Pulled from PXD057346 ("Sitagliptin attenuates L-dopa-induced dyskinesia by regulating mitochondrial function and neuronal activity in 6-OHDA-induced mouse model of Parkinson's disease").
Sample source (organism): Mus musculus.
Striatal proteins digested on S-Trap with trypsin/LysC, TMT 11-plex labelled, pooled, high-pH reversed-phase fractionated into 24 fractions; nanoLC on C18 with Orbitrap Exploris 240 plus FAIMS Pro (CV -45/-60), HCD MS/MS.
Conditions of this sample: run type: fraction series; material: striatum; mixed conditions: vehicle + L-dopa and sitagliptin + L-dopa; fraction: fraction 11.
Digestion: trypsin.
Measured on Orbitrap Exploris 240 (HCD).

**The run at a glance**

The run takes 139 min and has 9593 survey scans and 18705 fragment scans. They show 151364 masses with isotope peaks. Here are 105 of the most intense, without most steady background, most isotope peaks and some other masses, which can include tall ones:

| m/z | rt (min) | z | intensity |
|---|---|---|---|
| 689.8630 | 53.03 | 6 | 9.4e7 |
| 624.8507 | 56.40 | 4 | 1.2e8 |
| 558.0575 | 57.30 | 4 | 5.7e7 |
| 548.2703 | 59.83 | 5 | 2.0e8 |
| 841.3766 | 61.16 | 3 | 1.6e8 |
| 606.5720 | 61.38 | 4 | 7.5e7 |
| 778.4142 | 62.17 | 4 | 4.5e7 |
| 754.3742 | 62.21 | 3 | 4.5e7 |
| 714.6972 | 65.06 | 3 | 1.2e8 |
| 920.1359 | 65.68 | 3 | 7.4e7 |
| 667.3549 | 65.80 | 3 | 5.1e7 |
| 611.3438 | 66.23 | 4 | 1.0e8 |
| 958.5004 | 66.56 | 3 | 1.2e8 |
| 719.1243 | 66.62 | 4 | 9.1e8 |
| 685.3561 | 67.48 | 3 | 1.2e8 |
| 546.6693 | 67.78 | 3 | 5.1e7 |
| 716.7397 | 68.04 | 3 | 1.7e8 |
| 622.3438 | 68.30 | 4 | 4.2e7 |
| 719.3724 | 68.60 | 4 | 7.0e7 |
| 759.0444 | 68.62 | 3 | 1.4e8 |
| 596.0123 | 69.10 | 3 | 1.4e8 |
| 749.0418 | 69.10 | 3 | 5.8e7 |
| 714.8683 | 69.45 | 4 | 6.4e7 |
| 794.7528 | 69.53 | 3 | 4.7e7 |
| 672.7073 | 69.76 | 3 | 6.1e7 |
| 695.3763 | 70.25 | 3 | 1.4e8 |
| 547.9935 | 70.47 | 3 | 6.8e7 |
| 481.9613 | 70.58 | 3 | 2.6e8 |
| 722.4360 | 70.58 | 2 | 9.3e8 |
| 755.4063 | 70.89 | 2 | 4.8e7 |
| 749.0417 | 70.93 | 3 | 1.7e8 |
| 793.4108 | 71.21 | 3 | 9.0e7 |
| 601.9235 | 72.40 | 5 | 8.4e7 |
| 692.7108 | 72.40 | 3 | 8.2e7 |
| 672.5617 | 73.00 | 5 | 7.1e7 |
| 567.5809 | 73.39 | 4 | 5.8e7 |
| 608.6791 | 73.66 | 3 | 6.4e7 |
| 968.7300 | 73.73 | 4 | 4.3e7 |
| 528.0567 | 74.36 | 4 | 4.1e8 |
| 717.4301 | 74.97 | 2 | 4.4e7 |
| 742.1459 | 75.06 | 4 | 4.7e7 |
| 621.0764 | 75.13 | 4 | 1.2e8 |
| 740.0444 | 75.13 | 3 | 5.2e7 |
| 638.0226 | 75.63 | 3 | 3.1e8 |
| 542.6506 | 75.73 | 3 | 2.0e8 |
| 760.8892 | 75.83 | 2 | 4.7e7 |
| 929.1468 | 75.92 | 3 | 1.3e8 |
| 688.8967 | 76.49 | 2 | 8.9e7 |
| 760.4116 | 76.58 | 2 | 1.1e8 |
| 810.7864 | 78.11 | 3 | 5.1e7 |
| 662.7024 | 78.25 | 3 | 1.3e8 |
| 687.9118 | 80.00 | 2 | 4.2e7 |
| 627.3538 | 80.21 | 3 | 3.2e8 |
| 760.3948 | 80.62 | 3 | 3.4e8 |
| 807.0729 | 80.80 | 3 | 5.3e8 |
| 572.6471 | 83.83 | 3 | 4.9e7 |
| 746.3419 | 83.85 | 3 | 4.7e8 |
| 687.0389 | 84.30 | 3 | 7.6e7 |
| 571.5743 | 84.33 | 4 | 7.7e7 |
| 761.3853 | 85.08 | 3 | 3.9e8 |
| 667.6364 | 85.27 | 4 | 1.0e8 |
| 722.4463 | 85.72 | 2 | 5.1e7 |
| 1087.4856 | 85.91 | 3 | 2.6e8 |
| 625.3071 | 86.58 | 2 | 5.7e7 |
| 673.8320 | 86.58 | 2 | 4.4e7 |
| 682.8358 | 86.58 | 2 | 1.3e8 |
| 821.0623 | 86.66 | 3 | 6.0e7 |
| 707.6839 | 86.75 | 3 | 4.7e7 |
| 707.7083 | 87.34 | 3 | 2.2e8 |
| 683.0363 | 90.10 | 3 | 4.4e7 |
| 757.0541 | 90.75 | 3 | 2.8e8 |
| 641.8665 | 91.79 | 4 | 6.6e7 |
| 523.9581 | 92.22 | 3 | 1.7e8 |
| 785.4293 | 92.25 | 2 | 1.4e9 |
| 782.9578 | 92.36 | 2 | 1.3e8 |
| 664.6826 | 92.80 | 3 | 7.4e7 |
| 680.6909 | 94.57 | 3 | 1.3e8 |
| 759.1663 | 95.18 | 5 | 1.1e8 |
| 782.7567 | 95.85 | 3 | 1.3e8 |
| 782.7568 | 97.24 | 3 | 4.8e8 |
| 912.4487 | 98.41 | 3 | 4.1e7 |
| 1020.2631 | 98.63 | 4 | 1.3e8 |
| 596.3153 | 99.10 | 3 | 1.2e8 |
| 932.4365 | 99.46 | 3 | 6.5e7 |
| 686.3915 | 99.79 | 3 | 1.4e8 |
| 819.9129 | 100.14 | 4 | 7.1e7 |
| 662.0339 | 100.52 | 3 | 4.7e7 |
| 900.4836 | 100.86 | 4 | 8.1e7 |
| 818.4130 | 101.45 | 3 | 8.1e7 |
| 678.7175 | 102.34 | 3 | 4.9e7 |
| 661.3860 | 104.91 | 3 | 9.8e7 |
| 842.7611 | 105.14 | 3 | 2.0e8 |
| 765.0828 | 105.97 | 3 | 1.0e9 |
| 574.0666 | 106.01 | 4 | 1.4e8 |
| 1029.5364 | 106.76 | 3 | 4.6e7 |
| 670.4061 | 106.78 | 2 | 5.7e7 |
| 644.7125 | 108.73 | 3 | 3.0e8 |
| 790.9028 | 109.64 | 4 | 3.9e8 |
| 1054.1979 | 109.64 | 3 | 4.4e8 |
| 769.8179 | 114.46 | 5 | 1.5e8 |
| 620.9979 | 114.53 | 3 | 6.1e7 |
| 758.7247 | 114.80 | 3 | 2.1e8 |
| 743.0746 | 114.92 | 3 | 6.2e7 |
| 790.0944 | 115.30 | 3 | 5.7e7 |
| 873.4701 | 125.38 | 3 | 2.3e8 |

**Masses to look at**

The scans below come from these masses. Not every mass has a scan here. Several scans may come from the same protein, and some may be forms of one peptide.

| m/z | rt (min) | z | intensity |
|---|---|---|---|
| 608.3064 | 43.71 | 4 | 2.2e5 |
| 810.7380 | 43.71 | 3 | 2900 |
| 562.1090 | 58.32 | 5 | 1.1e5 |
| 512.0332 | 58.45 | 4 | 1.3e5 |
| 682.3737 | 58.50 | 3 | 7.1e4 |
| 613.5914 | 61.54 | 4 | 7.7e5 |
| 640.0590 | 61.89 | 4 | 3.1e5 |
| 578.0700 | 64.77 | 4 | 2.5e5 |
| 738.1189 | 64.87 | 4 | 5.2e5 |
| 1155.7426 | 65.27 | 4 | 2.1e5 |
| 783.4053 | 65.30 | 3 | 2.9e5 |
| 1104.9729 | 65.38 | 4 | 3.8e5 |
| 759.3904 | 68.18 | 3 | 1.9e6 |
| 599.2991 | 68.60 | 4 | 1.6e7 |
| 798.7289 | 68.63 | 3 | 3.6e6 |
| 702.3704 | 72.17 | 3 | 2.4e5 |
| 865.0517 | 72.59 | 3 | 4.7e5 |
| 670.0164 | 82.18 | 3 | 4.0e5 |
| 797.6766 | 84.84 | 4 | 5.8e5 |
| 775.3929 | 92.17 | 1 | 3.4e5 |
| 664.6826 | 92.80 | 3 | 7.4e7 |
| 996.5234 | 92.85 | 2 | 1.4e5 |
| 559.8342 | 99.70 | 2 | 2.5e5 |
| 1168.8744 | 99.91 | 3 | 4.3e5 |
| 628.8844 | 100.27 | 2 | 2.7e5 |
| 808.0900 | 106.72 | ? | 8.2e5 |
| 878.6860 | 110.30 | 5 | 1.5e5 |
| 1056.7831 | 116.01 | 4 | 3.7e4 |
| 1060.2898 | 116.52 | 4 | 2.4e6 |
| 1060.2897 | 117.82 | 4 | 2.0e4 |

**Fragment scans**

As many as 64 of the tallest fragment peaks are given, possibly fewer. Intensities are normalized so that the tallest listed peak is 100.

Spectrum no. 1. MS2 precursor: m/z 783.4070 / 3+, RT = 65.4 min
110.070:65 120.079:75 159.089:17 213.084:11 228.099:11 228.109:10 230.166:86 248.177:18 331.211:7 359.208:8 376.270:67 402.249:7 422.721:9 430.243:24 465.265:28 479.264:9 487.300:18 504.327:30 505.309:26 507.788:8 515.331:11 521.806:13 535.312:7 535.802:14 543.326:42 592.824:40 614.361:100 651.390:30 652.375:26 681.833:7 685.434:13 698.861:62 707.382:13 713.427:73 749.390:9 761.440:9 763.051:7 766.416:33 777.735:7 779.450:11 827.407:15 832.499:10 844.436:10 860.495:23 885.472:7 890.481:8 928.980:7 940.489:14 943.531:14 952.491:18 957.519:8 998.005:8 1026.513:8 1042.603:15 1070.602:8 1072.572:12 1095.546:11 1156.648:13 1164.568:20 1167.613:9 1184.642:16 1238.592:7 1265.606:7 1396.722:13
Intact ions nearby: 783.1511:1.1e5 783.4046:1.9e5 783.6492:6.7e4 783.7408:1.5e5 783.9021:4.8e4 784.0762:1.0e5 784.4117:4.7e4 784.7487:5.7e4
Interpreted peaks: 376.270 y1 +K[TMT6plex]; 505.309 y2 +E; 652.375 y3 +F; 766.416 y4 +N; 952.491 y5 +W; 1164.568 y7 +PD; 359.208 b1 +[TMT6plex]-E; 844.436 b5; 422.721 b5++; 957.519 b6 +I; 479.264 b6++; 1070.602 b7 +I; 535.802 b7++; 1184.642 b8 +N; 592.824 b8++; 1396.722 b10 +PD; 698.861 b10++; 487.300 y2-H2O; 749.390 y4-NH3; 827.407 b5-NH3; 940.489 b6-NH3; 1167.613 b8-NH3; 331.211 a1; 1042.603 a7; 1156.648 a8; 777.735 precursor-NH3+++; 213.084 internal-PD; 120.079 Imm-F; 159.089 Imm-W; 230.166 cleaved tag
Proposed sequence: [TMT6plex]-ENRQSIINPDWNFEK[TMT6plex] (99%)
Protein: Vesicle-fusing ATPase (Nsf, P46460)

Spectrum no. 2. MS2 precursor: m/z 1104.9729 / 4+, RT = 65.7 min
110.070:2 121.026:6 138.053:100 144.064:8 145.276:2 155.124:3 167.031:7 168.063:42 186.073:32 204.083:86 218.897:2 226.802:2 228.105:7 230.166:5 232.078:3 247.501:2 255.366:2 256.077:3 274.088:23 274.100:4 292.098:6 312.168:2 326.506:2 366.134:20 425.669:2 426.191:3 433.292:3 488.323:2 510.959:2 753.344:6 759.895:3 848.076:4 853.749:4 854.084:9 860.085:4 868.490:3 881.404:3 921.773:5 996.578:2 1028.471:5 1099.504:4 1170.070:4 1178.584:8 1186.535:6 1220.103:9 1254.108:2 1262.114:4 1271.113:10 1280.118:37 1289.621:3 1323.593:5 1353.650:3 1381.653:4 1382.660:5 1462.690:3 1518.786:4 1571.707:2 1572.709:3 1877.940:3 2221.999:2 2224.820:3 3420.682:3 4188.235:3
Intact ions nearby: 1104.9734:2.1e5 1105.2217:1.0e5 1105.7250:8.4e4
Interpreted peaks: 433.292 y2 +GK[TMT6plex]; 753.344 y4 +C[Carbamidomethyl]C[Carbamidomethyl]; 881.404 y5 +Q; 1028.471 y6 +F; 1099.504 y7 +A; 1186.535 y8 +S; 1323.593 y9 +H; 1571.707 y11 +TF; 138.053 ox HexNAc fragment; 144.064 ox HexNAc fragment; 168.063 ox HexNAc-2H2O; 186.073 ox HexNAc-H2O; 204.083 ox HexNAc; 366.134 ox HexHexNAc; 853.749 Y1+++; 1178.584 Y0++; 1280.118 Y1++; 1381.653 Y2++; 1462.690 Y3++; 110.070 Imm-H; 230.166 cleaved tag; 854.084 Y1+++ 13C; 1572.709 y11 13C
Proposed sequence: [TMT6plex]-GNGTLITFHSAFQC[Carbamidomethyl]C[Carbamidomethyl]GK[TMT6plex] plus an N-glycan near 2061 Da; its composition is open (90%)
Protein: Tetraspanin-2 (Tspan2, Q922J6)

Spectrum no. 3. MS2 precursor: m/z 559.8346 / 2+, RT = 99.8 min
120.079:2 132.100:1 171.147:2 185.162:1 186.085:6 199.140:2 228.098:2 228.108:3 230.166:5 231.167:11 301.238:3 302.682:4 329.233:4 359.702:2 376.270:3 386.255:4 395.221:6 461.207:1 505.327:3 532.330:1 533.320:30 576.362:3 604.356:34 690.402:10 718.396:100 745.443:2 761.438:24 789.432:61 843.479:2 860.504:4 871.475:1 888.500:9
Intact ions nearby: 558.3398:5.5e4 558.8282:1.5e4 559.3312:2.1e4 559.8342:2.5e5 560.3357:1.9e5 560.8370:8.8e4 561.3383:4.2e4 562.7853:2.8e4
Interpreted peaks: 132.100 y1 +L; 231.167 y2 +V; 329.233 b1 +[TMT6plex]-V; 386.255 b2 +G; 533.320 b3 +F; 604.356 b4 +A; 718.396 b5 +N; 789.432 b6 +A; 888.500 b7 +V; 871.475 b7-NH3; 301.238 a1; 505.327 a3; 576.362 a4; 690.402 a5; 761.438 a6; 860.504 a7; 171.147 internal-VV-CO; 186.085 internal-AN; 199.140 internal-VV; 120.079 Imm-F; 230.166 cleaved tag
Proposed sequence: [TMT6plex]-VGFANAVVL (99%)
Protein: Cathepsin D (Ctsd, P18242)

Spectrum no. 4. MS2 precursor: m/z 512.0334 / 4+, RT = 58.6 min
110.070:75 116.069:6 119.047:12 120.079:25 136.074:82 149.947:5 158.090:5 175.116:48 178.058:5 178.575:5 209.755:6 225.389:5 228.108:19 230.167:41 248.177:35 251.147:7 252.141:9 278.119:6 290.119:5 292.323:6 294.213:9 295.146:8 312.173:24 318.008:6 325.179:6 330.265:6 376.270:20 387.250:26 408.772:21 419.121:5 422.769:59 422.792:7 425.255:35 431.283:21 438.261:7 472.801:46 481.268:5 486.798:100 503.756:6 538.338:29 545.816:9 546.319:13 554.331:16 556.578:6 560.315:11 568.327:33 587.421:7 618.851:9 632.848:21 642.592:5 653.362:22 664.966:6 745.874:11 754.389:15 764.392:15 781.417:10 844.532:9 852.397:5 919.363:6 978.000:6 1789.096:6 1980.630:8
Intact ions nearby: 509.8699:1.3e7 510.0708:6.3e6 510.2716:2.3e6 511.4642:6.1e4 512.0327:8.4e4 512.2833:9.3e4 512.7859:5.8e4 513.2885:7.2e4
Interpreted peaks: 175.116 y1 +R; 312.173 y2 +H; 425.255 y3 +L; 538.338 y4 +L; 653.362 y5 +D; 781.417 y6 +Q; 587.421 b1 +[TMT6plex]-K[TMT6plex]; 294.213 b1++; 387.250 b2++ +W; 844.532 b3 +A; 422.769 b3++; 486.798 b4++ +Q; 568.327 b5++ +Y; 632.848 b6++ +E; 754.389 b8++ +QD; 158.090 y1-NH3; 295.146 y2-NH3; 764.392 y6-NH3; 745.874 b8-NH3++; 251.147 internal-LH; 110.070 Imm-H; 136.074 Imm-Y; 230.167 cleaved tag
Proposed sequence: [TMT6plex]-K[TMT6plex]WAQYEQDLLHR (99%)
Protein: Protein phosphatase 1 regulatory inhibitor subunit 16B (Ppp1r16b, Q8VHQ3)

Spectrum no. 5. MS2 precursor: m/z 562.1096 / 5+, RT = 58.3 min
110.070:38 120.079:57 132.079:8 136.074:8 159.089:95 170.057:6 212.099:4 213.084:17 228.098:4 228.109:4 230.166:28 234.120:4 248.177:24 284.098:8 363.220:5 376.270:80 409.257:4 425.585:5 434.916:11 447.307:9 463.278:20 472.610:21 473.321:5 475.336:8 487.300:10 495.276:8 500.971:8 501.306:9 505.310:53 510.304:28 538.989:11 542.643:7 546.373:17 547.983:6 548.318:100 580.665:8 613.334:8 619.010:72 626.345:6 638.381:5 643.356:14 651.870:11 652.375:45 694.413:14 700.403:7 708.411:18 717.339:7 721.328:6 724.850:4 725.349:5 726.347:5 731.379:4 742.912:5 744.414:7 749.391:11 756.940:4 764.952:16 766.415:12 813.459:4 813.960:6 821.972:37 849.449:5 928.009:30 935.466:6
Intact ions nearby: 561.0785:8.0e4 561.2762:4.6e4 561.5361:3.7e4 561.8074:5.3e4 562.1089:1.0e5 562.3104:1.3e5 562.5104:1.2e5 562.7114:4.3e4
Relative to scan 1, this peptide measures about 458.31 Da heavier. Shared peaks include scan 1's y1, y2, y3 and y4. Moved by the same mass, divided by the ion's charge: scan 1's b5++ to 651.870 (b7++ here), b6++ to 708.411 (b8++ here), b7++ to 764.952 (b9++ here), b8++ to 821.972 (b10++ here), b10++ to 928.009 (b12++ here).
Interpreted peaks: 376.270 y1 +K[TMT6plex]; 505.310 y2 +E; 652.375 y3 +F; 766.415 y4 +N; 409.257 b3++ +[TMT6plex]-TK[TMT6plex]E; 363.220 b5+++ +NR; 651.870 b7++ +QS; 434.916 b7+++; 708.411 b8++ +I; 472.610 b8+++; 764.952 b9++ +I; 510.304 b9+++; 821.972 b10++ +N; 548.318 b10+++; 580.665 b11+++ +P; 928.009 b12++ +D; 619.010 b12+++; 487.300 y2-H2O; 749.391 y4-NH3; 935.466 y5-NH3; 643.356 b7-NH3++; 813.459 b10-NH3++; 212.099 internal-NP; 213.084 internal-PD; 120.079 Imm-F; 159.089 Imm-W; 230.166 cleaved tag; 813.960 b10-NH3++ 13C
Proposed sequence: [TMT6plex]-TK[TMT6plex]ENRQSIINPDWNFEK[TMT6plex] (99%)
Protein: Vesicle-fusing ATPase (Nsf, P46460)

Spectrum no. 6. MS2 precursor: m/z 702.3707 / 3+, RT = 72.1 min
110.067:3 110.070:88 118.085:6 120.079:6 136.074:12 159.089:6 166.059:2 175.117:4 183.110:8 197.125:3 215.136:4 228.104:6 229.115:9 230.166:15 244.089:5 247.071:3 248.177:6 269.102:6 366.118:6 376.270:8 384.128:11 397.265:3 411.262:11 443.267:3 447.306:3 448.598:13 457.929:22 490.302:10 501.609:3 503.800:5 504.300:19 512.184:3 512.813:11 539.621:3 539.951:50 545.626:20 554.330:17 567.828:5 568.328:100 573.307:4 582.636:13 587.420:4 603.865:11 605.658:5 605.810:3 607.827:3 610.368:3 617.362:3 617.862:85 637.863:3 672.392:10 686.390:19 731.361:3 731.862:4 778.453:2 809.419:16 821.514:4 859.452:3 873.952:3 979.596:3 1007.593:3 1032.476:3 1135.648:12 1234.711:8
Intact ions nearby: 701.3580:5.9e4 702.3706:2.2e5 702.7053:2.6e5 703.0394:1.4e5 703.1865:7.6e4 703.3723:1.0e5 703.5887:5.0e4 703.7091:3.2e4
Interpreted peaks: 118.085 y1 +V; 587.420 b1 +[TMT6plex]-K[TMT6plex]; 821.514 b3 +AY; 411.262 b3++; 1007.593 b4 +W; 504.300 b4++; 1135.648 b5 +Q; 568.328 b5++; 1234.711 b6 +V; 617.862 b6++; 686.390 b7++ +H; 809.419 b9++ +MD; 229.115 y2-H2O; 979.596 a4; 244.089 internal-DQ; 247.071 internal-MD; 269.102 internal-HM; 384.128 internal-HMD; 512.184 internal-HMDQ; 110.070 Imm-H; 136.074 Imm-Y; 159.089 Imm-W; 230.166 cleaved tag
Proposed sequence: [TMT6plex]-K[TMT6plex]AYWQVHMDQLEV (99%)
Protein: Cathepsin D (Ctsd, P18242)

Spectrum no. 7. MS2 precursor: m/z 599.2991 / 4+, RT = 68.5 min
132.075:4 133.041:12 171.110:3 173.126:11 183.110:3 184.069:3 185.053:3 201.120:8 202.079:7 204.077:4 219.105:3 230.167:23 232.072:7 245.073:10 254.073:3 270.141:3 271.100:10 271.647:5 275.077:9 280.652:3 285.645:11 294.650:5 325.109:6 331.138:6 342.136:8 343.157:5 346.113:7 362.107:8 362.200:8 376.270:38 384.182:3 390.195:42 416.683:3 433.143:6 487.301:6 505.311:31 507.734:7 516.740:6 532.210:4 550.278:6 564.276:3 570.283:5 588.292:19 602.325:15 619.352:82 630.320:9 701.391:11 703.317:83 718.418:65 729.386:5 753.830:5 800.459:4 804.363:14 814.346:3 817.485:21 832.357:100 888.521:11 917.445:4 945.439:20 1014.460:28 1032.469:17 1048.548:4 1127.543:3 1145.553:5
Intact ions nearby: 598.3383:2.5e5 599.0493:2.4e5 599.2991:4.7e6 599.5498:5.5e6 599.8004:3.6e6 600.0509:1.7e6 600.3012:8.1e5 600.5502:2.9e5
Interpreted peaks: 376.270 y1 +K[TMT6plex]; 505.311 y2 +E; 619.352 y3 +N; 718.418 y4 +V; 817.485 y5 +V; 888.521 y6 +A; 1048.548 y7 +C[Carbamidomethyl]; 390.195 b1 +[TMT6plex]-C[Carbamidomethyl]; 588.292 b3 +PT; 703.317 b4 +D; 832.357 b5 +E; 945.439 b6 +L; 1032.469 b7 +S; 1145.553 b8 +L; 487.301 y2-H2O; 602.325 y3-NH3; 701.391 y4-NH3; 800.459 y5-NH3; 570.283 b3-H2O; 814.346 b5-H2O; 1014.460 b7-H2O; 1127.543 b8-H2O; 362.200 a1; 804.363 a5; 917.445 a6; 171.110 internal-AV; 173.126 internal-LS-CO; 183.110 internal-LS-H2O; 184.069 internal-SN-H2O; 201.120 internal-LS; 202.079 internal-SN; 204.077 internal-C[Carbamidomethyl]A-CO; 232.072 internal-C[Carbamidomethyl]A; 245.073 internal-DE; 275.077 internal-NC[Carbamidomethyl]; 331.138 internal-C[Carbamidomethyl]AV; 343.157 internal-VNE; 346.113 internal-NC[Carbamidomethyl]A; 362.107 internal-SNC[Carbamidomethyl]; 433.143 internal-SNC[Carbamidomethyl]A; 133.041 Imm-C(cam); 230.167 cleaved tag
Proposed sequence: [TMT6plex]-C[Carbamidomethyl]PTDELSLSNC[Carbamidomethyl]AVVNEK[TMT6plex] (99%)
Protein: Vesicle-fusing ATPase (Nsf, P46460)

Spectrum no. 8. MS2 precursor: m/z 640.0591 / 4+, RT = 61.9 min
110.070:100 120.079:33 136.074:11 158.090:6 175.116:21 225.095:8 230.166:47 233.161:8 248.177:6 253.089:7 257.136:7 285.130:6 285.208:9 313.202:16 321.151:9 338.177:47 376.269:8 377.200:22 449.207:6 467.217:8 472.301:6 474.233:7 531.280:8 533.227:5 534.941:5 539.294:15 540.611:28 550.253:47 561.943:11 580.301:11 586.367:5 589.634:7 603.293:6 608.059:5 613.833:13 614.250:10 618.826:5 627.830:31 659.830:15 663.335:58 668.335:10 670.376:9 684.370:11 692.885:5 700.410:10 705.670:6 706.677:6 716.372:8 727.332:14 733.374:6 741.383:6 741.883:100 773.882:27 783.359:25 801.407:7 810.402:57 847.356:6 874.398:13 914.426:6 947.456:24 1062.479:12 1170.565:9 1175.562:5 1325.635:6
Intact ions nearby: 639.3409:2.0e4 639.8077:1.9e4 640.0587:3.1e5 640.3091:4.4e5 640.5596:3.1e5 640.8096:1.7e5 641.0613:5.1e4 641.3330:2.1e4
Interpreted peaks: 175.116 y1 +R; 338.177 y2 +Y; 467.217 y3 +E; 614.250 y4 +M[Oxidation]; 727.332 y5 +I; 874.398 y6 +F; 377.200 b1 +[TMT6plex]-M[Oxidation]; 603.293 b3 +PE; 847.356 b5 +ED; 659.830 b7++ +NK[TMT6plex]; 716.372 b8++ +I; 773.882 b9++ +D; 561.943 b10+++ +H; 158.090 y1-NH3; 321.151 y2-NH3; 449.207 y3-H2O; 550.253 y4-CH4SO; 663.335 y5-CH4SO; 810.402 y6-CH4SO; 947.456 y7-CH4SO; 1062.479 y8-CH4SO; 1175.562 y9-CH4SO; 539.294 b3-CH4SO; 668.335 b4-CH4SO; 783.359 b5-CH4SO; 586.367 internal-K[TMT6plex]ID; 700.410 internal-DNK[TMT6plex]I; 110.070 Imm-H; 120.079 Imm-F; 136.074 Imm-Y; 230.166 cleaved tag
Proposed sequence: [TMT6plex]-M[Oxidation]PEEDNK[TMT6plex]IDHFIM[Oxidation]EYR (99%)
Protein: FSD1-like protein (Fsd1l, Q8BYN5)

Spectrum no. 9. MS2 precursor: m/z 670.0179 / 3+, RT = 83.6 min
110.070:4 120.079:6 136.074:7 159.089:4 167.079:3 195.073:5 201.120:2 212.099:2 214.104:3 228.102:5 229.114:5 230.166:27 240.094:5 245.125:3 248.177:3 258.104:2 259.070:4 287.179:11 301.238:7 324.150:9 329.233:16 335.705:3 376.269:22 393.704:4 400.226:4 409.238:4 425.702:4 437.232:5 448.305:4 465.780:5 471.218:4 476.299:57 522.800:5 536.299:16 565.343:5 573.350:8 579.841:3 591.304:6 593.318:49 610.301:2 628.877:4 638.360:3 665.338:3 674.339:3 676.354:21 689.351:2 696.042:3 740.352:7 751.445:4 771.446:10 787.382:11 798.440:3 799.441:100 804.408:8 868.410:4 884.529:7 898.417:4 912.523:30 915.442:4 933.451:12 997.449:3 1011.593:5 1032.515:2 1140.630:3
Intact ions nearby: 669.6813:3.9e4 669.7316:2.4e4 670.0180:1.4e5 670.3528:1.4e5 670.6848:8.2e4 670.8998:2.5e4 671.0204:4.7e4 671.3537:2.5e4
Interpreted peaks: 376.269 y1 +K[TMT6plex]; 536.299 y2 +C[Carbamidomethyl]; 593.318 y3 +G; 740.352 y4 +M[Oxidation]; 868.410 y5 +Q; 997.449 y6 +E; 329.233 b1 +[TMT6plex]-V; 476.299 b2 +F; 573.350 b3 +P; 799.441 b5 +PE; 912.523 b6 +I; 1011.593 b7 +V; 1140.630 b8 +E; 676.354 y4-CH4SO; 804.408 y5-CH4SO; 933.451 y6-CH4SO; 1032.515 y7-CH4SO; 301.238 a1; 448.305 a2; 771.446 a5; 884.529 a6; 201.120 internal-VE-CO; 229.114 internal-VE; 240.094 internal-EQ-H2O; 245.125 internal-FP; 258.104 internal-EQ; 324.150 internal-PPE; 437.232 internal-PPEI; 471.218 internal-FPPE; 665.338 internal-PPEIVE; 120.079 Imm-F; 230.166 cleaved tag
Proposed sequence: [TMT6plex]-VFPPEIVEQM[Oxidation]GC[Carbamidomethyl]K[TMT6plex] (99%)
Protein: Vesicle-fusing ATPase (Nsf, P46460)

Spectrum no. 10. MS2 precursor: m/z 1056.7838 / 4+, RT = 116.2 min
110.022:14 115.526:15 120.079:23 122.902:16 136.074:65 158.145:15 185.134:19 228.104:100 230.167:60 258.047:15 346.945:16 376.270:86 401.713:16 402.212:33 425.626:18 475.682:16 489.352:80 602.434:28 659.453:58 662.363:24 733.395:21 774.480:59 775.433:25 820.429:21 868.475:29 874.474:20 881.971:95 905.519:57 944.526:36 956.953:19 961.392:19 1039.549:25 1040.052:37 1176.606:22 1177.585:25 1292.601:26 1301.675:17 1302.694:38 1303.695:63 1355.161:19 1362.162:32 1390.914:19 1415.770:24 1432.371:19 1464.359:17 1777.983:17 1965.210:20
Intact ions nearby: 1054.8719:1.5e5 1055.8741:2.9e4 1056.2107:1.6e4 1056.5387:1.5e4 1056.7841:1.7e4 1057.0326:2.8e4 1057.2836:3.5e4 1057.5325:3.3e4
Interpreted peaks: 376.270 y1 +K[TMT6plex]; 489.352 y2 +I; 602.434 y3 +I; 659.453 y4 +G; 774.480 y5 +N[Deamidated]; 905.519 y6 +M; 402.212 b2 +[TMT6plex]-GD; 662.363 b4 +FL; 733.395 b5 +A; 820.429 b6 +S; 120.079 Imm-F; 136.074 Imm-Y; 230.167 cleaved tag
Proposed sequence: [TMT6plex]-GDFLASLENDIK[TMT6plex]PAFGTNQEDYASYIMN[Deamidated]GIIK[TMT6plex] with an M+1 precursor (60%) / [TMT6plex]-GDFLASLEN[Deamidated]DIK[TMT6plex]PAFGTNQEDYASYIMNGIIK[TMT6plex] with an M+1 precursor (25%)
Protein: Vesicle-fusing ATPase (Nsf, P46460)

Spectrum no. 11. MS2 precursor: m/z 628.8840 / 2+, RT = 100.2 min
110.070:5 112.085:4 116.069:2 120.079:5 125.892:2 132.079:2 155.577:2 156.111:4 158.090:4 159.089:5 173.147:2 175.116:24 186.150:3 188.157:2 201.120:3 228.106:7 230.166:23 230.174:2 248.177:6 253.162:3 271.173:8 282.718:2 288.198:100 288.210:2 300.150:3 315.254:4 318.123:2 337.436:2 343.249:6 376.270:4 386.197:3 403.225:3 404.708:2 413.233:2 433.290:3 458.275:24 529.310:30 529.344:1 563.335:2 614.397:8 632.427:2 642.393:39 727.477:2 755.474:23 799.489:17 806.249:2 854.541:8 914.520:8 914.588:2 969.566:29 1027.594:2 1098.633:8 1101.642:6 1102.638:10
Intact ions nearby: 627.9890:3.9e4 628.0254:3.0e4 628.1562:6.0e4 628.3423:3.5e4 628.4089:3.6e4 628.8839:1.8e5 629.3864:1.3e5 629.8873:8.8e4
Interpreted peaks: 175.116 y1 +R; 288.198 y2 +L; 403.225 y3 +D; 799.489 y7; 914.520 y8 +D; 343.249 b1 +[TMT6plex]-L; 458.275 b2 +D; 529.310 b3 +A; 642.393 b4 +I; 755.474 b5 +L; 854.541 b6 +V; 969.566 b7 +D; 158.090 y1-NH3; 271.173 y2-NH3; 386.197 y3-NH3; 315.254 a1; 614.397 a4; 727.477 a5; 300.150 internal-DAI; 413.233 internal-DAIL; 112.085 Imm-R-NH3; 230.166 cleaved tag
Proposed sequence: [TMT6plex]-LDAILVDLR (99%)
Protein: Beta-1,3-galactosyltransferase 6 (B3galt6, Q91Z92)

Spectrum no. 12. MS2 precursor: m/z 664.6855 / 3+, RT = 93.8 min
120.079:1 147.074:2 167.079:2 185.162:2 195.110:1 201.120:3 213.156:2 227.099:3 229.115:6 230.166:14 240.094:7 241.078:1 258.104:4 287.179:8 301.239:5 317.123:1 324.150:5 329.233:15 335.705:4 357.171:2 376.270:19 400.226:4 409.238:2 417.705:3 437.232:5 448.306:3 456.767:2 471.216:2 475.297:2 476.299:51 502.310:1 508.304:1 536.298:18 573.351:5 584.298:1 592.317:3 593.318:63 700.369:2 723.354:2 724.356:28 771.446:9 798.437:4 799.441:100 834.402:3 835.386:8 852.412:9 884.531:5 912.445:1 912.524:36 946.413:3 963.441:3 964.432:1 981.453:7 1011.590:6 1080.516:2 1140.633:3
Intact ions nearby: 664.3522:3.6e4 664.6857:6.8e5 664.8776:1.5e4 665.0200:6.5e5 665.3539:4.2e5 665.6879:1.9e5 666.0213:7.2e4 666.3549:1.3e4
Compared with scan 9, this peptide measures about 16.00 Da lighter. Recurring here: scan 9's b3, b5, b6, b7, b8, y1, y2 and y3. Shifted by that mass: scan 9's y4 to 724.356, y5 to 852.412, y6 to 981.453.
Interpreted peaks: 376.270 y1 +K[TMT6plex]; 536.298 y2 +C[Carbamidomethyl]; 593.318 y3 +G; 724.356 y4 +M; 852.412 y5 +Q; 981.453 y6 +E; 1080.516 y7 +V; 329.233 b1 +[TMT6plex]-V; 476.299 b2 +F; 573.351 b3 +P; 799.441 b5 +PE; 912.524 b6 +I; 1011.590 b7 +V; 1140.633 b8 +E; 835.386 y5-NH3; 963.441 y6-H2O; 964.432 y6-NH3; 301.239 a1; 448.306 a2; 771.446 a5; 884.531 a6; 185.162 internal-IV-CO; 195.110 internal-PP; 201.120 internal-VE-CO; 213.156 internal-IV; 227.099 internal-PE; 229.115 internal-VE; 240.094 internal-EQ-H2O; 258.104 internal-EQ; 317.123 internal-QMG; 324.150 internal-PPE; 357.171 internal-VEQ; 437.232 internal-PPEI; 471.216 internal-FPPE; 120.079 Imm-F; 230.166 cleaved tag
Proposed sequence: [TMT6plex]-VFPPEIVEQMGC[Carbamidomethyl]K[TMT6plex] (99%)
Protein: Vesicle-fusing ATPase (Nsf, P46460)

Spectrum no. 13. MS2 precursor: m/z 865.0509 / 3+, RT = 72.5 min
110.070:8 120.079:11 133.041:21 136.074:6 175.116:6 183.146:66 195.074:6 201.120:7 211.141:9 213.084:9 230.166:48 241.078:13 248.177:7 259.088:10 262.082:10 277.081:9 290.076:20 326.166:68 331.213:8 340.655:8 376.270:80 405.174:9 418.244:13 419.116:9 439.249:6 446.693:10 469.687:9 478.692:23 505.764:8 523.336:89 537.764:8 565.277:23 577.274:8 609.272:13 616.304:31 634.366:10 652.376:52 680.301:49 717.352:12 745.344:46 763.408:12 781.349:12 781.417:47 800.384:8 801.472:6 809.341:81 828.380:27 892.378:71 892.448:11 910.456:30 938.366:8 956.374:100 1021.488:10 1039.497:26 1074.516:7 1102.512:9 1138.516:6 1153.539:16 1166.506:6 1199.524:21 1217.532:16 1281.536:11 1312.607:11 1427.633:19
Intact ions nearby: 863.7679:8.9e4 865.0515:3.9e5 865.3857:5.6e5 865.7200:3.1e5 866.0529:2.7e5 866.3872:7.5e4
Interpreted peaks: 376.270 y1 +K[TMT6plex]; 523.336 y2 +F; 652.376 y3 +E; 781.417 y4 +E; 910.456 y5 +E; 1039.497 y6 +E; 1199.524 y7 +C[Carbamidomethyl]; 1312.607 y8 +L; 1427.633 y9 +D; 331.213 b1 +[TMT6plex]-T; 418.244 b2 +S; 565.277 b3 +M[Oxidation]; 680.301 b4 +D; 809.341 b5 +E; 956.374 b6 +M[Oxidation]; 1166.506 b8 +PI; 1281.536 b9 +D; 634.366 y3-H2O; 763.408 y4-H2O; 892.448 y5-H2O; 1021.488 y6-H2O; 616.304 b4-CH4SO; 745.344 b5-CH4SO; 892.378 b6-CH4SO; 938.366 b6-H2O; 1102.512 b8-CH4SO; 1217.532 b9-CH4SO; 781.349 a5; 1138.516 a8; 183.146 internal-PI-CO; 211.141 internal-PI; 241.078 internal-EE-H2O; 259.088 internal-EE; 262.082 internal-C[Carbamidomethyl]E-CO; 277.081 internal-EM[Oxidation]; 290.076 internal-C[Carbamidomethyl]E; 326.166 internal-PID; 419.116 internal-C[Carbamidomethyl]EE; 439.249 internal-PIDL; 120.079 Imm-F; 133.041 Imm-C(cam); 230.166 cleaved tag
Proposed sequence: [TMT6plex]-TSM[Oxidation]DEM[Oxidation]PIDLC[Carbamidomethyl]EEEEFK[TMT6plex] (99%)
Protein: Protein phosphatase 1 regulatory inhibitor subunit 16B (Ppp1r16b, Q8VHQ3)

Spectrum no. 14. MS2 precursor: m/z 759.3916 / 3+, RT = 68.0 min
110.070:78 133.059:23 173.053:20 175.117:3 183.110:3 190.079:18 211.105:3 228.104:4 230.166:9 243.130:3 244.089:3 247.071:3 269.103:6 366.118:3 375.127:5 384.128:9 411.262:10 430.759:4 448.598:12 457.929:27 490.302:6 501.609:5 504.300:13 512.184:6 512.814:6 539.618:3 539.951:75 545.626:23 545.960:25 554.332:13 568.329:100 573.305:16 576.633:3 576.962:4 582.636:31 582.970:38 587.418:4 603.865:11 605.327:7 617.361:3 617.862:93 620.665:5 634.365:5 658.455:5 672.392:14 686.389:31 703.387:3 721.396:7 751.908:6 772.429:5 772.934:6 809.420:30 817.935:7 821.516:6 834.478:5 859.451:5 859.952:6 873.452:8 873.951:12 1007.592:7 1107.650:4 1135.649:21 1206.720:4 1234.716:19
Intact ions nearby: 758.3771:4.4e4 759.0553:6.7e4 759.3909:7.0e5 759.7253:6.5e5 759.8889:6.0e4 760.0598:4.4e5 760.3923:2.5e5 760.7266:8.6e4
Compared with scan 6, this peptide measures about 171.06 Da heavier. Recurring here: scan 6's b4, b4++, b5, b5++, b6, b6++, b7++ and b9++.
Interpreted peaks: 133.059 y1 +N; 190.079 y2 +G; 587.418 b1 +[TMT6plex]-K[TMT6plex]; 658.455 b2 +A; 821.516 b3 +Y; 411.262 b3++; 1007.592 b4 +W; 504.300 b4++; 1135.649 b5 +Q; 568.329 b5++; 1234.716 b6 +V; 617.862 b6++; 686.389 b7++ +H; 751.908 b8++ +M; 809.420 b9++ +D; 873.452 b10++ +Q; 173.053 y2-NH3; 1107.650 a5; 1206.720 a6; 243.130 internal-LE; 244.089 internal-DQ; 247.071 internal-MD; 269.103 internal-HM; 375.127 internal-MDQ; 384.128 internal-HMD; 512.184 internal-HMDQ; 110.070 Imm-H; 230.166 cleaved tag; 873.951 b10++ 13C
Proposed sequence: [TMT6plex]-K[TMT6plex]AYWQVHMDQLEVGN (99%)
Protein: Cathepsin D (Ctsd, P18242)

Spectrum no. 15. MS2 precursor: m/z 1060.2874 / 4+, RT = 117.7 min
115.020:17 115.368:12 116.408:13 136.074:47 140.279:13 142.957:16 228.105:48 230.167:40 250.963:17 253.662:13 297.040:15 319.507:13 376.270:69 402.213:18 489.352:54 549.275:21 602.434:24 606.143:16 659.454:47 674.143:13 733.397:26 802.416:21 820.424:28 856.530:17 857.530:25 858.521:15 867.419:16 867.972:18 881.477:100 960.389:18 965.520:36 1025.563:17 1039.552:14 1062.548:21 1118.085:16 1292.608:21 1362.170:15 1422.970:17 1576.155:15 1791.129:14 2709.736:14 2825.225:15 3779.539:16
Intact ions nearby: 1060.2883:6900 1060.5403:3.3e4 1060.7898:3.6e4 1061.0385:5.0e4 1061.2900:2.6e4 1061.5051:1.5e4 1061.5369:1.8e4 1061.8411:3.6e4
Interpreted peaks: 376.270 y1 +K[TMT6plex]; 489.352 y2 +I; 602.434 y3 +I; 659.454 y4 +G; 402.213 b2 +[TMT6plex]-GD; 549.275 b3 +F; 733.397 b5 +LA; 820.424 b6 +S; 1062.548 b8 +LE; 881.477 b12++; 965.520 b14++ +PA; 1118.085 b17++ +FGT; 856.530 y6-CH4SO; 802.416 b6-H2O; 136.074 Imm-Y; 230.167 cleaved tag
Proposed sequence: [TMT6plex]-GDFLASLENDIK[TMT6plex]PAFGTNQEDYASYIM[Oxidation]NGIIK[TMT6plex] (90%)
Protein: Vesicle-fusing ATPase (Nsf, P46460)

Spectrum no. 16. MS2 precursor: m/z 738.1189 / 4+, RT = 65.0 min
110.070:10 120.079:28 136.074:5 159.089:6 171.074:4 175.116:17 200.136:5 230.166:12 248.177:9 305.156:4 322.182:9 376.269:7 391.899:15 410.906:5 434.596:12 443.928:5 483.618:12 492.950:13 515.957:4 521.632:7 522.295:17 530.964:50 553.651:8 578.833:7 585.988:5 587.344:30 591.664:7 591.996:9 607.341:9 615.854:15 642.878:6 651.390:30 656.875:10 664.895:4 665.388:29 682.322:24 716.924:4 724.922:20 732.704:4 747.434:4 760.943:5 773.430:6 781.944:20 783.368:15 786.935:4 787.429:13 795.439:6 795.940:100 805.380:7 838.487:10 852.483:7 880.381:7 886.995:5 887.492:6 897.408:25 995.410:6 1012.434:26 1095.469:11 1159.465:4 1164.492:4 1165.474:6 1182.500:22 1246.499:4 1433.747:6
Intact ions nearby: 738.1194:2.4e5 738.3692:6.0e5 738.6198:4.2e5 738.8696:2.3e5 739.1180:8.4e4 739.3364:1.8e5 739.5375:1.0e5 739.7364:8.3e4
Interpreted peaks: 175.116 y1 +R; 322.182 y2 +F; 522.295 y4 +SL; 682.322 y5 +C[Carbamidomethyl]; 783.368 y6 +T; 897.408 y7 +N; 1012.434 y8 +D; 1159.465 y9 +M[Oxidation]; 1246.499 y10 +S; 587.344 b6++; 391.899 b6+++; 615.854 b7++ +G; 410.906 b7+++; 665.388 b8++ +V; 443.928 b8+++; 492.950 b9+++ +F; 795.940 b10++ +N; 530.964 b10+++; 852.483 b11++ +I; 305.156 y2-NH3; 880.381 y7-NH3; 995.410 y8-NH3; 1095.469 y9-CH4SO; 1182.500 y10-CH4SO; 578.833 b6-NH3++; 607.341 b7-NH3++; 656.875 b8-NH3++; 786.935 b10-H2O++; 787.429 b10-NH3++; 886.995 b12-H2O++; 887.492 b12-NH3++; 120.079 Imm-F; 230.166 cleaved tag
Proposed sequence: [TMT6plex]-K[TMT6plex]SVREDGVFNISM[Oxidation]DNTC[Carbamidomethyl]SLFR (99%)
Protein: GMP synthase [glutamine-hydrolyzing] (Gmps, Q3THK7)

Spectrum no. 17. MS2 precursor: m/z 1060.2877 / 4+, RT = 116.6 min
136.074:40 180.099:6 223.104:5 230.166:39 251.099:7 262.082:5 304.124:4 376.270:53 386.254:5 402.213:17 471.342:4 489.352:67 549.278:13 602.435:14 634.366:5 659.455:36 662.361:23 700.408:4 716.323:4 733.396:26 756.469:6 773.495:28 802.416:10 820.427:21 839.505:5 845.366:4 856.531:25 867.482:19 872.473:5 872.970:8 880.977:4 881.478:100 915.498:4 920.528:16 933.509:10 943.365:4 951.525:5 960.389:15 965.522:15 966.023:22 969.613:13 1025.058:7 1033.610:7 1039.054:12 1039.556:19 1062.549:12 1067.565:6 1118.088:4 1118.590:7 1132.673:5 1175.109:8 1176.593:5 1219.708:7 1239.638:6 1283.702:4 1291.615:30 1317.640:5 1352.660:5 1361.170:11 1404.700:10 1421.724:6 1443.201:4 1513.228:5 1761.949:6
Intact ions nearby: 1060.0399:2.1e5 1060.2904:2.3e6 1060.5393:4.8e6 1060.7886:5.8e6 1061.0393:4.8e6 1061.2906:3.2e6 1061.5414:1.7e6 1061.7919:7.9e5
Same precursor as scan 15. The peaks in common include scan 15's b8, b12++, b14++, b17++, y1, y2, y3 and y4.
Interpreted peaks: 376.270 y1 +K[TMT6plex]; 489.352 y2 +I; 602.435 y3 +I; 659.455 y4 +G; 773.495 y5 +N; 920.528 y6 +M[Oxidation]; 1033.610 y7 +I; 1283.702 y9 +SY; 402.213 b2 +[TMT6plex]-GD; 549.278 b3 +F; 662.361 b4 +L; 733.396 b5 +A; 820.427 b6 +S; 933.509 b7 +L; 1062.549 b8 +E; 1176.593 b9 +N; 1291.615 b10 +D; 1404.700 b11 +I; 1761.949 b12 +K[TMT6plex]; 881.478 b12++; 965.522 b14++ +PA; 1039.054 b15++ +F; 1067.565 b16++ +G; 1118.088 b17++ +T; 1175.109 b18++ +N; 1361.170 b21++ +QED; 471.342 y2-H2O; 756.469 y5-NH3; 856.531 y6-CH4SO; 969.613 y7-CH4SO; 1132.673 y8-CH4SO; 1219.708 y9-CH4SO; 802.416 b6-H2O; 915.498 b7-H2O; 872.473 b12-H2O++; 872.970 b12-NH3++; 1352.660 b21-NH3++; 1513.228 b24-NH3++; 634.366 a4; 223.104 internal-SY-CO; 251.099 internal-SY; 262.082 internal-M[Oxidation]N; 700.408 internal-NDIK[TMT6plex]; 136.074 Imm-Y; 230.166 cleaved tag; 966.023 b14++ 13C; 1039.556 b15++ 13C; 1118.590 b17++ 13C
Proposed sequence: [TMT6plex]-GDFLASLENDIK[TMT6plex]PAFGTNQEDYASYIM[Oxidation]NGIIK[TMT6plex] (99%)
Protein: Vesicle-fusing ATPase (Nsf, P46460)

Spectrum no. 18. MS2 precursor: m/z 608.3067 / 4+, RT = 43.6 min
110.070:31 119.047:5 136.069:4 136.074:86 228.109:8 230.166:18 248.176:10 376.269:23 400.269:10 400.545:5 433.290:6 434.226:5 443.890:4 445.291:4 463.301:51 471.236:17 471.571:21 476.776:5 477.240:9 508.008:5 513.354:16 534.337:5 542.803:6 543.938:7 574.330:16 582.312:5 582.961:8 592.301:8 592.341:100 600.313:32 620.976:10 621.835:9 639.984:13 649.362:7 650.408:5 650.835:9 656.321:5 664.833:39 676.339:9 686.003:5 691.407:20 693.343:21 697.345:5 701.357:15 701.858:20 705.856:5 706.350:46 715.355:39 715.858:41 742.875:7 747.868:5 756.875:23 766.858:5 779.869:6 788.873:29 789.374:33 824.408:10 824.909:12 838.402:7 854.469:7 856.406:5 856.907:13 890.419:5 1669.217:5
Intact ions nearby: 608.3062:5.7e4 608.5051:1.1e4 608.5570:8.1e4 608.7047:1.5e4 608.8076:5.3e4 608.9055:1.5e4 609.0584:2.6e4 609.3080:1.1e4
Interpreted peaks: 376.269 y1 +K[TMT6plex]; 463.301 y2 +S; 592.341 y3 +E; 691.407 y4 +V; 854.469 y5 +Y; 400.269 b2 +[TMT6plex]-AV; 513.354 b3 +I; 650.408 b4 +H; 542.803 b7++ +YRD; 600.313 b8++ +D; 400.545 b8+++; 664.833 b9++ +E; 715.355 b10++ +T; 477.240 b10+++; 788.873 b11++ +M[Oxidation]; 445.291 y2-H2O; 574.330 y3-H2O; 476.776 b6-NH3++; 656.321 b9-NH3++; 706.350 b10-H2O++; 779.869 b11-H2O++; 110.070 Imm-H; 136.074 Imm-Y; 230.166 cleaved tag; 715.858 b10++ 13C; 789.374 b11++ 13C
Proposed sequence: [TMT6plex]-AVIHYRDDETM[Oxidation]YVESK[TMT6plex] (99%)
Protein: Actin-related protein 2/3 complex subunit 2 (Arpc2, Q9CVB6)

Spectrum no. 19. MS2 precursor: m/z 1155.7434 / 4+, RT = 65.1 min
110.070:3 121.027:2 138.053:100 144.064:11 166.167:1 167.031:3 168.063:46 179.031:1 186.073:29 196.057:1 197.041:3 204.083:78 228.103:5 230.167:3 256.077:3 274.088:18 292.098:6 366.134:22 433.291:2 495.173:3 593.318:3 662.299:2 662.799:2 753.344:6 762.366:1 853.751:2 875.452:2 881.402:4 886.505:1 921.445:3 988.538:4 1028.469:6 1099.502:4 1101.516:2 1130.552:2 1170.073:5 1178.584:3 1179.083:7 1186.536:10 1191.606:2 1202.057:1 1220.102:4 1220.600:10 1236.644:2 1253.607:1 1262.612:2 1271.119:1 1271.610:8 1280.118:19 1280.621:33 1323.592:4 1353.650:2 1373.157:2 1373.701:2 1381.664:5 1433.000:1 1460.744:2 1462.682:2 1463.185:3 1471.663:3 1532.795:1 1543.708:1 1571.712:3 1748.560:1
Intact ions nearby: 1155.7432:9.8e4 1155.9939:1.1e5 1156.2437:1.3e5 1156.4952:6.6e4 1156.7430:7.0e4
Interpreted peaks: 433.291 y2 +GK[TMT6plex]; 593.318 y3 +C[Carbamidomethyl]; 753.344 y4 +C[Carbamidomethyl]; 881.402 y5 +Q; 1028.469 y6 +F; 1099.502 y7 +A; 1186.536 y8 +S; 1323.592 y9 +H; 662.299 y9++; 1571.712 y11 +TF; 886.505 b7; 138.053 ox HexNAc fragment; 144.064 ox HexNAc fragment; 168.063 ox HexNAc-2H2O; 186.073 ox HexNAc-H2O; 204.083 ox HexNAc; 366.134 ox HexHexNAc; 853.751 Y1+++; 921.445 Y2+++; 1178.584 Y0++; 1280.118 Y1++; 1381.664 Y2++; 1462.682 Y3++; 1543.708 Y4++; 110.070 Imm-H; 230.167 cleaved tag; 662.799 y9++ 13C; 1179.083 Y0++ 13C; 1280.621 Y1++ 13C; 1463.185 Y3++ 13C
Proposed sequence: [TMT6plex]-GNGTLITFHSAFQC[Carbamidomethyl]C[Carbamidomethyl]GK[TMT6plex] with an N-glycan of about 2264 Da, composition not settled (90%)
Protein: Tetraspanin-2 (Tspan2, Q922J6)

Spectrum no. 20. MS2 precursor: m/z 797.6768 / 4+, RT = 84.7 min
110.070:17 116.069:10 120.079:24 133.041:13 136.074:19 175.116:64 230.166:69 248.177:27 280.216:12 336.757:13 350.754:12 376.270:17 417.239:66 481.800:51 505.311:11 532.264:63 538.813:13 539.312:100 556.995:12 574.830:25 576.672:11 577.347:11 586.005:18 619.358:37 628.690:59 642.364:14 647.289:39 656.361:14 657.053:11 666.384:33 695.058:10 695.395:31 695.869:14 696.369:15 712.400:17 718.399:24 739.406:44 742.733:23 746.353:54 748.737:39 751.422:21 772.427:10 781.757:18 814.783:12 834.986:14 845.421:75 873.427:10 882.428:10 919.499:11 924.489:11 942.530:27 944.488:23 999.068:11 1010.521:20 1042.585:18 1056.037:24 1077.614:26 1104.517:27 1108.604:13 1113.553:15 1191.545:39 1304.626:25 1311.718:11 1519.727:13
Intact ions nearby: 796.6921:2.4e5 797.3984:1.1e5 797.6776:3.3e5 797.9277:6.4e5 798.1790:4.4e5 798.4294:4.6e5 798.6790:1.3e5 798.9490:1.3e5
Interpreted peaks: 175.116 y1 +R; 417.239 y3 +IE; 532.264 y4 +D; 647.289 y5 +D; 746.353 y6 +V; 845.421 y7 +V; 944.488 y8 +V; 1104.517 y9 +C[Carbamidomethyl]; 1191.545 y10 +S; 1304.626 y11 +L; 1519.727 y13 +SQ; 1056.037 y16++ +AYK[TMT6plex]; 1113.553 y17++ +D; 350.754 b2++ +[TMT6plex]-K[TMT6plex]I; 481.800 b4++ +FD; 1077.614 b5 +D; 539.312 b5++; 574.830 b6++ +A; 1311.718 b7 +Y; 656.361 b7++; 834.986 b8++ +K[TMT6plex]; 556.995 b8+++; 586.005 b9+++ +S; 942.530 b10++ +Q; 628.690 b10+++; 999.068 b11++ +L; 666.384 b11+++; 1042.585 b12++ +S; 695.395 b12+++; 748.737 b13+++ +C[Carbamidomethyl]; 781.757 b14+++ +V; 814.783 b15+++ +V; 924.489 b18+++ +VDD; 120.079 Imm-F; 133.041 Imm-C(cam); 136.074 Imm-Y; 230.166 cleaved tag
Proposed sequence: [TMT6plex]-K[TMT6plex]IFDDAYK[TMT6plex]SQLSC[Carbamidomethyl]VVVDDIER (99%)
Protein: Vesicle-fusing ATPase (Nsf, P46460)

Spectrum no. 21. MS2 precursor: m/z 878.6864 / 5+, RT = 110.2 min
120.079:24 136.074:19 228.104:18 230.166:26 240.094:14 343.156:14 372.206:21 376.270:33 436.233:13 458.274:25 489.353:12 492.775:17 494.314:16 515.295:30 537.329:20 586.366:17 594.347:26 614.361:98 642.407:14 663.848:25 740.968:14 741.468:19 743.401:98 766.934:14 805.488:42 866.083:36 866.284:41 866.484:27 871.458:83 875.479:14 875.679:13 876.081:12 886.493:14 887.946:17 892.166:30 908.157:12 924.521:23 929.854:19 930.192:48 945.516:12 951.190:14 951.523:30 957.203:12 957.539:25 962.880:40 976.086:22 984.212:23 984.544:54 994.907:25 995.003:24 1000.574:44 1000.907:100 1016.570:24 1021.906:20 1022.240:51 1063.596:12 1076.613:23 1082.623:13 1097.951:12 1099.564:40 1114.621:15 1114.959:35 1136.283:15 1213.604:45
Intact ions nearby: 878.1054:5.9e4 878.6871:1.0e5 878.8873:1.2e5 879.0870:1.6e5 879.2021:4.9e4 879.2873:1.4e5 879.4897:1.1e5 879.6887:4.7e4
Interpreted peaks: 376.270 y1 +K[TMT6plex]; 740.968 y11++; 494.314 y11+++; 805.488 y12++ +E; 537.329 y12+++; 976.086 y15++ +LID; 951.190 y23+++; 984.212 y24+++ +V; 1021.906 y25+++ +L; 458.274 b2 +[TMT6plex]-ID; 515.295 b3 +G; 614.361 b4 +V; 743.401 b5 +E; 871.458 b6 +Q; 984.544 b7 +L; 1099.564 b8 +N[Deamidated]; 1213.604 b9 +N; 586.366 y3-H2O; 343.156 internal-LN[Deamidated]N; 230.166 cleaved tag; 741.468 y11++ 13C; 951.523 y23+++ 13C; 1022.240 y25+++ 13C
Proposed sequence: [TMT6plex]-IDGVEQLN[Deamidated]NILVIGM[Oxidation]TNRPDLIDEALLRPGRLEVK[TMT6plex] (85%)
Protein: Vesicle-fusing ATPase (Nsf, P46460)

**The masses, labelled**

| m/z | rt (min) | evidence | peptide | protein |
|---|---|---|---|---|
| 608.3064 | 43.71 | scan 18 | [TMT6plex]-AVIHYRDDETM[Oxidation]YVESK[TMT6plex] | Arpc2 |
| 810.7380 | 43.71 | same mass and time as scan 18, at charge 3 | [TMT6plex]-AVIHYRDDETM[Oxidation]YVESK[TMT6plex] | Arpc2 |
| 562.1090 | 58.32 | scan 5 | [TMT6plex]-TK[TMT6plex]ENRQSIINPDWNFEK[TMT6plex] | Nsf |
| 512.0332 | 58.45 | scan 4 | [TMT6plex]-K[TMT6plex]WAQYEQDLLHR | Ppp1r16b |
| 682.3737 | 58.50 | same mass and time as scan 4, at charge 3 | [TMT6plex]-K[TMT6plex]WAQYEQDLLHR | Ppp1r16b |
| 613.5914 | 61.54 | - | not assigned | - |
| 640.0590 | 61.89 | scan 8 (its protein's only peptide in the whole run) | [TMT6plex]-M[Oxidation]PEEDNK[TMT6plex]IDHFIM[Oxidation]EYR | Fsd1l (rests on one peptide) |
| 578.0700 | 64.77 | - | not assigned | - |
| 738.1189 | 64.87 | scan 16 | [TMT6plex]-K[TMT6plex]SVREDGVFNISM[Oxidation]DNTC[Carbamidomethyl]SLFR | Gmps |
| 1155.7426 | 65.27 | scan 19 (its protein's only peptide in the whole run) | [TMT6plex]-GNGTLITFHSAFQC[Carbamidomethyl]C[Carbamidomethyl]GK[TMT6plex], glycosylated (about 2264 Da of glycan, composition uncertain) | Tspan2 (rests on one peptide) |
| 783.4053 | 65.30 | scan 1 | [TMT6plex]-ENRQSIINPDWNFEK[TMT6plex] | Nsf |
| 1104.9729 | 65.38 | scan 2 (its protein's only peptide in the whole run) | [TMT6plex]-GNGTLITFHSAFQC[Carbamidomethyl]C[Carbamidomethyl]GK[TMT6plex] with an N-glycan of about 2061 Da, composition not settled | Tspan2 (rests on one peptide) |
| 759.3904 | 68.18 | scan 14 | [TMT6plex]-K[TMT6plex]AYWQVHMDQLEVGN | Ctsd |
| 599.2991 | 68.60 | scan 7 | [TMT6plex]-C[Carbamidomethyl]PTDELSLSNC[Carbamidomethyl]AVVNEK[TMT6plex] | Nsf |
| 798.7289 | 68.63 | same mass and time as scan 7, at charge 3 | [TMT6plex]-C[Carbamidomethyl]PTDELSLSNC[Carbamidomethyl]AVVNEK[TMT6plex] | Nsf |
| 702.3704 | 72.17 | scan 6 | [TMT6plex]-K[TMT6plex]AYWQVHMDQLEV | Ctsd |
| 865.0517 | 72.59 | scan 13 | [TMT6plex]-TSM[Oxidation]DEM[Oxidation]PIDLC[Carbamidomethyl]EEEEFK[TMT6plex] | Ppp1r16b |
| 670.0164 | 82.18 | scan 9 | [TMT6plex]-VFPPEIVEQM[Oxidation]GC[Carbamidomethyl]K[TMT6plex] | Nsf |
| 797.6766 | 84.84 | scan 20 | [TMT6plex]-K[TMT6plex]IFDDAYK[TMT6plex]SQLSC[Carbamidomethyl]VVVDDIER | Nsf |
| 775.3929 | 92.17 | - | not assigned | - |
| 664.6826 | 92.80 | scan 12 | [TMT6plex]-VFPPEIVEQMGC[Carbamidomethyl]K[TMT6plex] | Nsf |
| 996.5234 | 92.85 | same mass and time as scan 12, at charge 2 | [TMT6plex]-VFPPEIVEQMGC[Carbamidomethyl]K[TMT6plex] | Nsf |
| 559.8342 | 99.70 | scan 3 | [TMT6plex]-VGFANAVVL | Ctsd |
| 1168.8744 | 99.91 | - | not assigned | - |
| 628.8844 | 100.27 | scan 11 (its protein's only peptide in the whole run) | [TMT6plex]-LDAILVDLR | B3galt6 (rests on one peptide) |
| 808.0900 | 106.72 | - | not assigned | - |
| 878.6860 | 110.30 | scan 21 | [TMT6plex]-IDGVEQLN[Deamidated]NILVIGM[Oxidation]TNRPDLIDEALLRPGRLEVK[TMT6plex] | Nsf |
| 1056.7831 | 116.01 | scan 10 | [TMT6plex]-GDFLASLENDIK[TMT6plex]PAFGTNQEDYASYIMN[Deamidated]GIIK[TMT6plex] with an M+1 precursor (uncertain) | Nsf |
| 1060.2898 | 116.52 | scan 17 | [TMT6plex]-GDFLASLENDIK[TMT6plex]PAFGTNQEDYASYIM[Oxidation]NGIIK[TMT6plex] | Nsf |
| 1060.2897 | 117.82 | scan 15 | [TMT6plex]-GDFLASLENDIK[TMT6plex]PAFGTNQEDYASYIM[Oxidation]NGIIK[TMT6plex] | Nsf |

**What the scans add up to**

- Scans 1, 5, 7, 9, 10, 12, 15, 17, 20 and 21: 7 peptides of Vesicle-fusing ATPase (Nsf, P46460). These scans cover residues 11-27, 201-217, 239-251, 358-392, 478-509 and 587-607 of its 744 residues.
- Scans 3, 6 and 14: 3 peptides of Cathepsin D (Ctsd, P18242). These scans cover residues 265-279 and 402-410 of its 410 residues.
- Scans 4 and 13: 2 peptides of Protein phosphatase 1 regulatory inhibitor subunit 16B (Ppp1r16b, Q8VHQ3). These scans cover residues 36-47 and 292-308 of its 568 residues.